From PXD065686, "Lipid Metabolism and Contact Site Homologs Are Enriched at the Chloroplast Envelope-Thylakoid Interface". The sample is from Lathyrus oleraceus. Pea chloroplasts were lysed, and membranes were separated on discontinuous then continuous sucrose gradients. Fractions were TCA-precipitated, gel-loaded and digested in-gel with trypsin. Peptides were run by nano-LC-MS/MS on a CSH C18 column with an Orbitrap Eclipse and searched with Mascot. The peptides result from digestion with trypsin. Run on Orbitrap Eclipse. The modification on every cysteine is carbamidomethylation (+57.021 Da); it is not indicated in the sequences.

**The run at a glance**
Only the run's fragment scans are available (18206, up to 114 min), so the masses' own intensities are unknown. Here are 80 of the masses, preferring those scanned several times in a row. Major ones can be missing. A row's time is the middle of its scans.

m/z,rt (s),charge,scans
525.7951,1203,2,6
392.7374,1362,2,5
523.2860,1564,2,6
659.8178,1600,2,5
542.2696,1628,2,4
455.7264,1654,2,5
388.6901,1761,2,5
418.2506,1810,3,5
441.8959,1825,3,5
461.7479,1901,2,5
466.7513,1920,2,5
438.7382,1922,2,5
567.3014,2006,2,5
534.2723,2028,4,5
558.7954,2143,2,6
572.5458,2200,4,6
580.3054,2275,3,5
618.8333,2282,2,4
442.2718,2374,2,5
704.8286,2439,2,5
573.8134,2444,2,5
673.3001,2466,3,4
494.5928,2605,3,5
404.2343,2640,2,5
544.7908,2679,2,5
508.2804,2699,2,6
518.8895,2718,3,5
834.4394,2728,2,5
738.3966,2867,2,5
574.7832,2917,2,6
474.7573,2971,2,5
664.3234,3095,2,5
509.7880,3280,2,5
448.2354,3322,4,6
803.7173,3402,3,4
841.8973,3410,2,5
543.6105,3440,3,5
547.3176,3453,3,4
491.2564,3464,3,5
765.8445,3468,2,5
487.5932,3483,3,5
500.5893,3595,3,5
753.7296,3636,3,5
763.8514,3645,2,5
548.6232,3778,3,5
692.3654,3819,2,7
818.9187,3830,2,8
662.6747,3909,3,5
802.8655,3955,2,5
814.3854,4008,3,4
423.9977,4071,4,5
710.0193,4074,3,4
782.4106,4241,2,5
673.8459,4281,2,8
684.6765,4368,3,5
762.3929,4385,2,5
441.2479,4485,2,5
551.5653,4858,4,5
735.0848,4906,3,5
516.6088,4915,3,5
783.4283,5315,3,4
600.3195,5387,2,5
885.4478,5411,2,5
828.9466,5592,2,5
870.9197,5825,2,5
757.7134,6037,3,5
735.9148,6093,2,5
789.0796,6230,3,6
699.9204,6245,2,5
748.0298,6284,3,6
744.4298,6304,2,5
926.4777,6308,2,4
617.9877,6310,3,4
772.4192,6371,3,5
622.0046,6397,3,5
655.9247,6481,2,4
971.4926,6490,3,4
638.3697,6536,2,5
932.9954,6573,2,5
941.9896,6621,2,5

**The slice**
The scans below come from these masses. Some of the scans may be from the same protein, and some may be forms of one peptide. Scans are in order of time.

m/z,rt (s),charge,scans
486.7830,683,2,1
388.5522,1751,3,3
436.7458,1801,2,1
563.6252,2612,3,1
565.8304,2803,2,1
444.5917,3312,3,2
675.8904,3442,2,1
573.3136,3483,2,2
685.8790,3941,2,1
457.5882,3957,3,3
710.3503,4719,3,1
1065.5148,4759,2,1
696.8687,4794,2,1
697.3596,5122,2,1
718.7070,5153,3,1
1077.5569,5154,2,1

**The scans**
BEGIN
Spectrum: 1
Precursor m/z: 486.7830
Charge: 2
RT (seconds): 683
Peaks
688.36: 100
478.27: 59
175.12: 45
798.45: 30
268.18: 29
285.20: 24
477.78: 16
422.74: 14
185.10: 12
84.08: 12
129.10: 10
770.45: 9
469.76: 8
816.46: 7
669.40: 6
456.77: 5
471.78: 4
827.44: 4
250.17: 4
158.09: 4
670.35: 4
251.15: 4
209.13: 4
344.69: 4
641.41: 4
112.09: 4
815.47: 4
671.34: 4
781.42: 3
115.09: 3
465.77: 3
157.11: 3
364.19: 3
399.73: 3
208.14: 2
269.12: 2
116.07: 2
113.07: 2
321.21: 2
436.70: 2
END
Fragment ions: 175.12 = y1, 688.36 = y6, 344.69 = y6++, 816.46 = y7, 285.20 = b2, 798.45 = b7, 399.73 = b7++, 157.11 = y1-H2O, 158.09 = y1-NH3, 670.35 = y6-H2O, 671.34 = y6-NH3, 268.18 = b2-NH3, 781.42 = b7-NH3, 770.45 = a7, 477.78 = precursor-H2O++, 478.27 = precursor-NH3++, 84.08 = imm. K-NH3, 112.09 = imm. R-NH3
Leading candidate: RKEEAIAR
P(correct): 0.30
Competing matches: RKEAAELR 0.25; another sequence or form 0.45
Different peptides fit this precursor.

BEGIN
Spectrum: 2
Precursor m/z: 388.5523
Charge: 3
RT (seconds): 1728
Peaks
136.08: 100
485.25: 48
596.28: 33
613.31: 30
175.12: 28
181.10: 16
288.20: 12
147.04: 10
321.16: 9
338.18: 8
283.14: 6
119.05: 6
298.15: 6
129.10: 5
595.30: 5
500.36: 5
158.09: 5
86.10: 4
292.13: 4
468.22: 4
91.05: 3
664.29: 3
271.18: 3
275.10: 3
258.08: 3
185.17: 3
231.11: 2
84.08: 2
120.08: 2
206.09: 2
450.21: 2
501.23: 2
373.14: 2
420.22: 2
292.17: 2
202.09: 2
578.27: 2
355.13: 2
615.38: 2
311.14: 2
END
Fragment ions: 175.12 = y1, 288.20 = y2, 500.36 = y4, 615.38 = y5, 292.17 = b2, 420.22 = b3, 664.29 = b5, 158.09 = y1-NH3, 271.18 = y2-NH3, 355.13 = QED-H2O internal, 373.14 = QED internal, 501.23 = KQED internal, 84.08 = imm. K-NH3, 86.10 = imm. L/I, 136.08 = imm. Y
Leading candidate: YKQEDIVLR
P(correct): 0.99
Protein: Biotin carboxylase (KIW84_070615, A0A9D4VGS8)

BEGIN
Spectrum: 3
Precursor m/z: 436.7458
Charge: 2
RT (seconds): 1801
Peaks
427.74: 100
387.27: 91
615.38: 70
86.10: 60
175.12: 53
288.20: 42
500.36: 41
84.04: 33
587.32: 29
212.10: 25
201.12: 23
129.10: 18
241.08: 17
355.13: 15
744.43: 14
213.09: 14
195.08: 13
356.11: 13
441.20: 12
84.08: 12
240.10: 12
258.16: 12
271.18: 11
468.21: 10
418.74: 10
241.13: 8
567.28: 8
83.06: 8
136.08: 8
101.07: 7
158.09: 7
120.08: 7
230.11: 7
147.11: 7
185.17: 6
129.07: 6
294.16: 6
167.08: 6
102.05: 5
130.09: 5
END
Relative to scan 2, this peptide measures about 291.16 Da lighter. Shared peaks include that scan's y1, y2, y4 and y5.
Fragment ions: 175.12 = y1, 288.20 = y2, 387.27 = y3, 500.36 = y4, 615.38 = y5, 744.43 = y6, 158.09 = y1-NH3, 271.18 = y2-NH3, 240.10 = b2-H2O, 241.08 = b2-NH3, 355.13 = b3-H2O, 356.11 = b3-NH3, 468.21 = b4-H2O, 567.28 = b5-H2O, 101.07 = a1, 230.11 = a2, 427.74 = precursor-H2O++, 84.04 = imm. E-H2O, 86.10 = imm. L/I, 102.05 = imm. E
Leading candidate: QEDIVLR
P(correct): 0.99
Protein: Biotin carboxylase (KIW84_070615, A0A9D4VGS8)

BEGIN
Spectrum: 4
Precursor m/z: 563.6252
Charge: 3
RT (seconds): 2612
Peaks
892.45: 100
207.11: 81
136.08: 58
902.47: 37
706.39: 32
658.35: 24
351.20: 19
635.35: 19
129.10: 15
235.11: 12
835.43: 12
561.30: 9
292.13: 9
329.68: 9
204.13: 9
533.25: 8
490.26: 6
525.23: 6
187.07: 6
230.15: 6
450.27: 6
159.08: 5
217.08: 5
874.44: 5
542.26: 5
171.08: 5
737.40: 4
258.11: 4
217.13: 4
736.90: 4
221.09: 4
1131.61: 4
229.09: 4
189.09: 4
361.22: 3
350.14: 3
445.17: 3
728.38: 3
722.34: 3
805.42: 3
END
Fragment ions: 361.22 = y3, 490.26 = y4, 561.30 = y5, 658.35 = y6, 329.68 = y6++, 805.42 = y7, 902.47 = y8, 1131.61 = y10, 736.90 = y13++, 217.08 = b2, 445.17 = b4, 728.38 = y13-NH3++, 189.09 = a2, 737.40 = y13++ 13C
Leading candidate: TDNNITKPFPAEVSR
P(correct): 0.99
Protein: DUF2470 domain-containing protein (KIW84_076826, A0A9D4ZZY9)

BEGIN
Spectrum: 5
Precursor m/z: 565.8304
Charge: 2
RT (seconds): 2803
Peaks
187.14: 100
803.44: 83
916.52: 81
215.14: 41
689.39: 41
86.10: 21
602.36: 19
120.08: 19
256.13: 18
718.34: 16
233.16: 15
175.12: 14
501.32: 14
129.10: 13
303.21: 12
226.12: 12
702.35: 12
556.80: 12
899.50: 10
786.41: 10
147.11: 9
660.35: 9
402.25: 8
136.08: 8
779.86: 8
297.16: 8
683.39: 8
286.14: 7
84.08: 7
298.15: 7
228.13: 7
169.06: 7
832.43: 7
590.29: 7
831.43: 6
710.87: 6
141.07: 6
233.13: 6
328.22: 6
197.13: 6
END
Fragment ions: 175.12 = y1, 402.25 = y3, 501.32 = y4, 602.36 = y5, 689.39 = y6, 803.44 = y7, 916.52 = y8, 215.14 = b2, 328.22 = b3, 786.41 = y7-NH3, 899.50 = y8-NH3, 197.13 = b2-H2O, 187.14 = a2, 228.13 = LN internal, 86.10 = imm. L/I
Leading candidate: TLLNSTVQVR
P(correct): 0.99
Protein: Ribosome maturation factor RimP N-terminal domain-containing protein (KIW84_052471, A0A9D4WMS0)

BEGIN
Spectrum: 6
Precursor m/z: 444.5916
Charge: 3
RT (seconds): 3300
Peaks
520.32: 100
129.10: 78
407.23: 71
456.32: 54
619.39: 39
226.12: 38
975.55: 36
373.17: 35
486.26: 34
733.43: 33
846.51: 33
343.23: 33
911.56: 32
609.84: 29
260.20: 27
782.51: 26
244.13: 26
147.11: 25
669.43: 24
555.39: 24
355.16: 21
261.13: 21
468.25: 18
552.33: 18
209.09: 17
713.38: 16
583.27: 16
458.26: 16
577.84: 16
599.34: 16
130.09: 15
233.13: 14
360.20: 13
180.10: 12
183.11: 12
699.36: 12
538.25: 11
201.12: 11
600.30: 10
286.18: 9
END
Fragment ions: 147.11 = y1, 260.20 = y2, 407.23 = y3, 520.32 = y4, 619.39 = y5, 733.43 = y6, 846.51 = y7, 975.55 = y8, 552.33 = y9++, 609.84 = y10++, 486.26 = b4, 599.34 = b5, 713.38 = b6, 129.10 = y1-H2O, 130.09 = y1-NH3, 343.23 = y3-CH4SO, 456.32 = y4-CH4SO, 555.39 = y5-CH4SO, 669.43 = y6-CH4SO, 782.51 = y7-CH4SO, 911.56 = y8-CH4SO, 577.84 = y10-CH4SO++, 468.25 = b4-H2O, 201.12 = a2, 458.26 = a4, 233.13 = IM[Oxidation]-CO internal, 244.13 = DK internal, 261.13 = IM[Oxidation] internal, 355.16 = DKE-H2O internal, 360.20 = VIM[Oxidation] internal, 373.17 = DKE internal
Leading candidate: IDKELNVIM[Oxidation]IK
P(correct): 0.99
Protein: Large ribosomal subunit protein uL3c (KIW84_050024, A0A9D4WIS6)

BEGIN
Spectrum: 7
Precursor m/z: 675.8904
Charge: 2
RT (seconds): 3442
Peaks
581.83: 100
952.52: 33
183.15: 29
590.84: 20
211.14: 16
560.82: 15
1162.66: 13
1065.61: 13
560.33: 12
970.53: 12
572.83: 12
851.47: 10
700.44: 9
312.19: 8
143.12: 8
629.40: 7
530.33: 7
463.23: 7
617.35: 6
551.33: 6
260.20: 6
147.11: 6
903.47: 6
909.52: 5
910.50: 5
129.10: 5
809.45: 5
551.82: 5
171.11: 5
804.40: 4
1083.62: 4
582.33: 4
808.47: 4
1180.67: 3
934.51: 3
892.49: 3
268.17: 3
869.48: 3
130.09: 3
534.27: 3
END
Fragment ions: no assignments
Leading candidate: not identified

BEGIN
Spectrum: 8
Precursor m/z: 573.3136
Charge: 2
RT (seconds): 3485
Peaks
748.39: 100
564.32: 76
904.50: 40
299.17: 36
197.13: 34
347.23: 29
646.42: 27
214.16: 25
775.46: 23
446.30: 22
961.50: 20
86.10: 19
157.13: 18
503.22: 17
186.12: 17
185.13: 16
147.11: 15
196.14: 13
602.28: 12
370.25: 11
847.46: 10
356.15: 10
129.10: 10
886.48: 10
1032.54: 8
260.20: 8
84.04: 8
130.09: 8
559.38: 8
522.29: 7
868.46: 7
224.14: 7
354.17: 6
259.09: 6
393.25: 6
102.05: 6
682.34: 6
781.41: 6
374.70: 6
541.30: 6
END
Fragment ions: 147.11 = y1, 393.25 = y3, 522.29 = y4, 748.39 = y6, 374.70 = y6++, 847.46 = y7, 961.50 = y8, 1032.54 = y9, 185.13 = b2, 299.17 = b3, 129.10 = y1-H2O, 130.09 = y1-NH3, 157.13 = a2, 356.15 = PEE internal, 503.22 = PEEF internal, 602.28 = PEEFV internal, 84.04 = imm. E-H2O, 86.10 = imm. L/I, 102.05 = imm. E
Leading candidate: LANVPEEFVK
P(correct): 0.99
Protein: Biotin carboxylase (KIW84_070615, A0A9D4VGS8)
Further peaks fit a co-eluting peptide: QIEESIVSLK (2+), giving 260.20 = y2, 347.23 = y3, 446.30 = y4, 559.38 = y5, 646.42 = y6, 775.46 = y7, 904.50 = y8

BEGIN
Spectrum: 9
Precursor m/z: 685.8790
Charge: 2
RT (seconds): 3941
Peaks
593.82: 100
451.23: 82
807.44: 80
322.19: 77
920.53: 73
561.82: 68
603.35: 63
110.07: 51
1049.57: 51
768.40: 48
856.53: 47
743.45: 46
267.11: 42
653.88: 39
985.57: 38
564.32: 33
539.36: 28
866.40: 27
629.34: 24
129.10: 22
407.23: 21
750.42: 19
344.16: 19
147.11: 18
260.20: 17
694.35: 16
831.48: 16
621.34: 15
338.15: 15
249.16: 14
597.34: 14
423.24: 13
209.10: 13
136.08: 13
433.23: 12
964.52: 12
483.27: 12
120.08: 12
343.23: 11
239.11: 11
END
Fragment ions: 147.11 = y1, 260.20 = y2, 407.23 = y3, 603.35 = y5, 750.42 = y6, 807.44 = y7, 920.53 = y8, 1049.57 = y9, 593.82 = y10++, 629.34 = y11++, 322.19 = b3, 451.23 = b4, 564.32 = b5, 621.34 = b6, 768.40 = b7, 433.23 = b8++, 964.52 = b9, 129.10 = y1-H2O, 343.23 = y3-CH4SO, 539.36 = y5-CH4SO, 743.45 = y7-CH4SO, 856.53 = y8-CH4SO, 985.57 = y9-CH4SO, 561.82 = y10-CH4SO++, 597.34 = y11-CH4SO++, 423.24 = a4, 653.88 = precursor-CH4SO++, 209.10 = AH internal, 239.11 = HE-CO internal, 267.11 = HE internal, 338.15 = AHE internal, 344.16 = PVM[Oxidation] internal, 110.07 = imm. H, 120.08 = imm. F
Leading candidate: LAHEIGFPVM[Oxidation]IK
P(correct): 0.99
Protein: Biotin carboxylase (KIW84_070615, A0A9D4VGS8)

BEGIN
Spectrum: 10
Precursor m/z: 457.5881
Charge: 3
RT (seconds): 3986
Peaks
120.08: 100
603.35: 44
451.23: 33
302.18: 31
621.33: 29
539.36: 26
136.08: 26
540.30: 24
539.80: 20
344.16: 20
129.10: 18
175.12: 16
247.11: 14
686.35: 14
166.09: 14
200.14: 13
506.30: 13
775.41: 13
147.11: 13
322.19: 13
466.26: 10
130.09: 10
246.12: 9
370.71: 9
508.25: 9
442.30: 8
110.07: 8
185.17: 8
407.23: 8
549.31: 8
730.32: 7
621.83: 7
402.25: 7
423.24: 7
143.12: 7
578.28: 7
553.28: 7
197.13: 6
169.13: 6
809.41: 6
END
Same neutral mass as scan 9, in a different charge state. The peaks in common include scan 9's b3, b4, b6, y1, y3 and y5.
Fragment ions: 147.11 = y1, 407.23 = y3, 506.30 = y4, 603.35 = y5, 302.18 = y5++, 322.19 = b3, 451.23 = b4, 621.33 = b6, 129.10 = y1-H2O, 130.09 = y1-NH3, 442.30 = y4-CH4SO, 539.36 = y5-CH4SO, 423.24 = a4, 169.13 = PV-CO internal, 197.13 = PV internal, 344.16 = PVM[Oxidation] internal, 110.07 = imm. H, 120.08 = imm. F
Leading candidate: LAHEIGFPVM[Oxidation]IK
P(correct): 0.99
Protein: Biotin carboxylase (KIW84_070615, A0A9D4VGS8)

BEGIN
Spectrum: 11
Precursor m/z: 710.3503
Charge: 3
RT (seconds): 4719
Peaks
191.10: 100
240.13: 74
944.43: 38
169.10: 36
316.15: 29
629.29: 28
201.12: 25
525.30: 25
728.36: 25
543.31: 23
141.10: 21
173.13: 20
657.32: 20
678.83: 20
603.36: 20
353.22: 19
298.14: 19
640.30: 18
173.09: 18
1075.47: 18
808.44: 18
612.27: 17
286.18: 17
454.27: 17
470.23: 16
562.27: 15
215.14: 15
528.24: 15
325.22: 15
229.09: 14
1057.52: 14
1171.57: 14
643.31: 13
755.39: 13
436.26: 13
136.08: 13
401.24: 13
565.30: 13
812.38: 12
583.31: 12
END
Fragment ions: 191.10 = y2, 201.12 = b2, 316.15 = b3, 657.32 = b6, 728.36 = b7, 944.43 = b9, 1057.52 = b10, 1171.57 = b11, 173.09 = y2-H2O, 286.18 = y3-H2O, 525.30 = y6-H2O, 755.39 = y8-H2O, 298.14 = b3-H2O, 640.30 = b6-NH3, 812.38 = b8-NH3, 173.13 = a2, 141.10 = PA-CO internal, 169.10 = PA internal, 215.14 = LT internal, 229.09 = NN internal, 240.13 = PAA internal, 353.22 = PAAL internal, 454.27 = PAALT internal
Leading candidate: VTDLNNATDLNNATEPAALTA
P(correct): 0.90
Protein: Biotin carboxylase (KIW84_070615, A0A9D4VGS8)

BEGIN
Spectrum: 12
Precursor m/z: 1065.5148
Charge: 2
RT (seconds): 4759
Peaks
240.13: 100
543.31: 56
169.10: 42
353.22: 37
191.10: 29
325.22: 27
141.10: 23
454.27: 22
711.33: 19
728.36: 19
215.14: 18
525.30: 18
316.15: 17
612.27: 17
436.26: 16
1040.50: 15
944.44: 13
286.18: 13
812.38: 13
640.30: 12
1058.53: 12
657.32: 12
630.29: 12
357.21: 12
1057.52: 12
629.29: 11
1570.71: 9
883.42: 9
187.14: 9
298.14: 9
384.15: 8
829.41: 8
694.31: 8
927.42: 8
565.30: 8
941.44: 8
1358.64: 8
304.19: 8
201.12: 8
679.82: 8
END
Against scan 11, this peptide measures about 0.99 Da heavier. The peaks in common include scan 11's b2, b3, b6, b7, b9, b10 and y2.
Fragment ions: 191.10 = y2, 304.19 = y3, 543.31 = y6, 201.12 = b2, 316.15 = b3, 657.32 = b6, 728.36 = b7, 829.41 = b8, 944.44 = b9, 1057.52 = b10, 286.18 = y3-H2O, 357.21 = y4-H2O, 525.30 = y6-H2O, 298.14 = b3-H2O, 640.30 = b6-NH3, 711.33 = b7-NH3, 812.38 = b8-NH3, 1040.50 = b10-NH3, 141.10 = PA-CO internal, 169.10 = PA internal, 187.14 = LT-CO internal, 215.14 = LT internal, 240.13 = PAA internal, 353.22 = PAAL internal, 454.27 = PAALT internal, 1058.53 = b10 13C
Leading candidate: VTDLNNATDLNN[Deamidated]ATEPAALTA
P(correct): 0.50
Competing matches: VTDLNNATDLN[Deamidated]NATEPAALTA 0.45
These differ only in where the modification sits.
Protein: Biotin carboxylase (KIW84_070615, A0A9D4VGS8)

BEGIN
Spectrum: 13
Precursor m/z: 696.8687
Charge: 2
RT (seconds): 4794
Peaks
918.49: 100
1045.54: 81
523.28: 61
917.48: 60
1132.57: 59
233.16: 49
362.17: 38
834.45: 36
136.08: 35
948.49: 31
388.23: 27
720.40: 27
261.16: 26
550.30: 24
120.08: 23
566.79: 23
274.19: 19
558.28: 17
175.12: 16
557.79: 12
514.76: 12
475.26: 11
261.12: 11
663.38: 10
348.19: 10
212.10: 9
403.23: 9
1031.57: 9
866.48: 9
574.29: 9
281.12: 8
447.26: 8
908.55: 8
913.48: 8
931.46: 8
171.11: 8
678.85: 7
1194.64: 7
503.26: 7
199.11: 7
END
Fragment ions: 175.12 = y1, 274.19 = y2, 403.23 = y3, 550.30 = y4, 663.38 = y5, 720.40 = y6, 834.45 = y7, 948.49 = y8, 1045.54 = y9, 523.28 = y9++, 1132.57 = y10, 566.79 = y10++, 261.16 = b2, 348.19 = b3, 931.46 = y8-NH3, 514.76 = y9-NH3++, 557.79 = y10-H2O++, 558.28 = y10-NH3++, 233.16 = a2, 171.11 = GL internal, 212.10 = PN internal, 120.08 = imm. F
Leading candidate: LFSPNNGLFEVR
P(correct): 0.99
Protein: DUF2470 domain-containing protein (KIW84_076826, A0A9D4ZZY9)

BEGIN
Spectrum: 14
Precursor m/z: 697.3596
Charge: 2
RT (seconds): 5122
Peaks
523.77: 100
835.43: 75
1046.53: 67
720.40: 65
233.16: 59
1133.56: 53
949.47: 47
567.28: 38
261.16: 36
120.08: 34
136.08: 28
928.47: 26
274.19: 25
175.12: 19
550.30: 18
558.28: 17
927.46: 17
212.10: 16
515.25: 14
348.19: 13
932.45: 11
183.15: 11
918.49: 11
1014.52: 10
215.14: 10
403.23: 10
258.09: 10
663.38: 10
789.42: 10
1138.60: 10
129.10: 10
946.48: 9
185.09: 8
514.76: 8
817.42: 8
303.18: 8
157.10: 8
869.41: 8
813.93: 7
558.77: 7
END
Against scan 13, this peptide measures about 0.98 Da heavier. Shared peaks include that scan's b2, b3, y1, y2, y3, y4, y5 and y6. Moved by the same mass, divided by the ion's charge: that scan's y7 to 835.43, y8 to 949.47, y9 to 1046.53, y9++ to 523.77, y10 to 1133.56.
Fragment ions: 175.12 = y1, 274.19 = y2, 403.23 = y3, 550.30 = y4, 663.38 = y5, 720.40 = y6, 835.43 = y7, 949.47 = y8, 1046.53 = y9, 523.77 = y9++, 1133.56 = y10, 567.28 = y10++, 261.16 = b2, 348.19 = b3, 817.42 = y7-H2O, 932.45 = y8-NH3, 514.76 = y9-H2O++, 515.25 = y9-NH3++, 558.28 = y10-H2O++, 558.77 = y10-NH3++, 233.16 = a2, 157.10 = SP-CO internal, 185.09 = SP internal, 212.10 = PN internal, 120.08 = imm. F
Leading candidate: LFSPNN[Deamidated]GLFEVR
P(correct): 0.99
Protein: DUF2470 domain-containing protein (KIW84_076826, A0A9D4ZZY9)

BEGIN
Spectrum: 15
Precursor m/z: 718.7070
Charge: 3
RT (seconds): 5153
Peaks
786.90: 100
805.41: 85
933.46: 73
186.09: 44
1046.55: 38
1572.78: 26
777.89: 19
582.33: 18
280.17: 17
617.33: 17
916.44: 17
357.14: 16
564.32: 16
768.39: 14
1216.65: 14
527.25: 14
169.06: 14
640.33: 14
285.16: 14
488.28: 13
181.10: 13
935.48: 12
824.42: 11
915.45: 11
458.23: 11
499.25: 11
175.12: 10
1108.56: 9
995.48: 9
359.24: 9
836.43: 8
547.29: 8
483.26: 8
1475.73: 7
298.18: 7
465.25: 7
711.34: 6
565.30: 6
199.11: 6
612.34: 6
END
Fragment ions: 175.12 = y1, 359.24 = y3, 488.28 = y4, 617.33 = y5, 805.41 = y7, 933.46 = y8, 1046.55 = y9, 1216.65 = y11, 1475.73 = y14, 1572.78 = y15, 786.90 = y15++, 836.43 = y16++, 935.48 = y18++, 186.09 = b2, 285.16 = b3, 483.26 = b5, 582.33 = b6, 995.48 = b11, 1108.56 = b12, 915.45 = y8-H2O, 916.44 = y8-NH3, 458.23 = y8-H2O++, 777.89 = y15-H2O++, 169.06 = b2-NH3, 465.25 = b5-H2O, 564.32 = b6-H2O, 565.30 = b6-NH3, 181.10 = PT-H2O internal, 199.11 = PT internal, 280.17 = VPT-H2O internal, 298.18 = VPT internal, 357.14 = PGSD internal, 527.25 = PGSDGL internal
Leading candidate: ANVPTVPGSDGLLQSTEEAIR
P(correct): 0.99
Protein: Biotin carboxylase (KIW84_070615, A0A9D4VGS8)

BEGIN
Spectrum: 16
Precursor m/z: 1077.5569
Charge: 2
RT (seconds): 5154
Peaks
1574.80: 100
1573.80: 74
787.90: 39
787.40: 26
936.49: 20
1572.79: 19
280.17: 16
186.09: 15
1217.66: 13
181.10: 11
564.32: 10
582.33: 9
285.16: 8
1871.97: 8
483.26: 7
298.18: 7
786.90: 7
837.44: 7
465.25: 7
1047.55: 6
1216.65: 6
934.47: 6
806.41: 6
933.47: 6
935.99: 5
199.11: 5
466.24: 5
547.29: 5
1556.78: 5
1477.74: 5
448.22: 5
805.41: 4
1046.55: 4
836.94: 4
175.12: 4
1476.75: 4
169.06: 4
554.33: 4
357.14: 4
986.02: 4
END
Same neutral mass as scan 15, at another charge and at about the same time. The peaks in common include scan 15's b6, y1, y7, y8, y9, y11, y15 and y15++.
Fragment ions: 175.12 = y1, 805.41 = y7, 933.47 = y8, 1046.55 = y9, 1216.65 = y11, 1572.79 = y15, 786.90 = y15++, 186.09 = b2, 285.16 = b3, 483.26 = b5, 582.33 = b6, 787.40 = y7-H2O, 169.06 = b2-NH3, 465.25 = b5-H2O, 564.32 = b6-H2O, 806.41 = b9-NH3, 554.33 = a6, 280.17 = VPT-H2O internal, 298.18 = VPT internal, 357.14 = PGSD internal, 934.47 = y8 13C
Leading candidate: ANVPTVPGSDGLLQSTEEAIR
P(correct): 0.90
Protein: Biotin carboxylase (KIW84_070615, A0A9D4VGS8)

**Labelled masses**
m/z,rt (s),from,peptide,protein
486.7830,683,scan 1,RKEEAIAR (only a guess),-
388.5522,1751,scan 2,YKQEDIVLR,Biotin carboxylase (A0A9D4VGS8)
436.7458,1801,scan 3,QEDIVLR,Biotin carboxylase (A0A9D4VGS8)
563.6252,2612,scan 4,TDNNITKPFPAEVSR,DUF2470 domain-containing protein (A0A9D4ZZY9)
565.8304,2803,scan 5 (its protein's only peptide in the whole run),TLLNSTVQVR,Ribosome maturation factor RimP N-terminal domain-containing protein (A0A9D4WMS0) (rests on one peptide)
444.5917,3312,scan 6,IDKELNVIM[Oxidation]IK,Large ribosomal subunit protein uL3c (A0A9D4WIS6)
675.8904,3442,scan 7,not assigned,-
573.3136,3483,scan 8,LANVPEEFVK,Biotin carboxylase (A0A9D4VGS8)
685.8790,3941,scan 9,LAHEIGFPVM[Oxidation]IK,Biotin carboxylase (A0A9D4VGS8)
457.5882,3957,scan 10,LAHEIGFPVM[Oxidation]IK,Biotin carboxylase (A0A9D4VGS8)
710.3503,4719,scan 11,VTDLNNATDLNNATEPAALTA,Biotin carboxylase (A0A9D4VGS8)
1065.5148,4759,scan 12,VTDLNNATDLNN[Deamidated]ATEPAALTA (site uncertain),Biotin carboxylase (A0A9D4VGS8)
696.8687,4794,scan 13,LFSPNNGLFEVR,DUF2470 domain-containing protein (A0A9D4ZZY9)
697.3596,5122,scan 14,LFSPNN[Deamidated]GLFEVR,DUF2470 domain-containing protein (A0A9D4ZZY9)
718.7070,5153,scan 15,ANVPTVPGSDGLLQSTEEAIR,Biotin carboxylase (A0A9D4VGS8)
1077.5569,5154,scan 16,ANVPTVPGSDGLLQSTEEAIR,Biotin carboxylase (A0A9D4VGS8)

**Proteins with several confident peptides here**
- Scans 2, 3, 8, 9, 10, 11, 12, 15 and 16: 6 peptides of Biotin carboxylase (KIW84_070615, A0A9D4VGS8). These scans cover residues 198-230, 242-251, 395-403 and 534-554 of its 554 residues.
- Scans 4, 13 and 14: 2 peptides of DUF2470 domain-containing protein (KIW84_076826, A0A9D4ZZY9). These scans cover residues 49-63 and 254-265 of its 312 residues.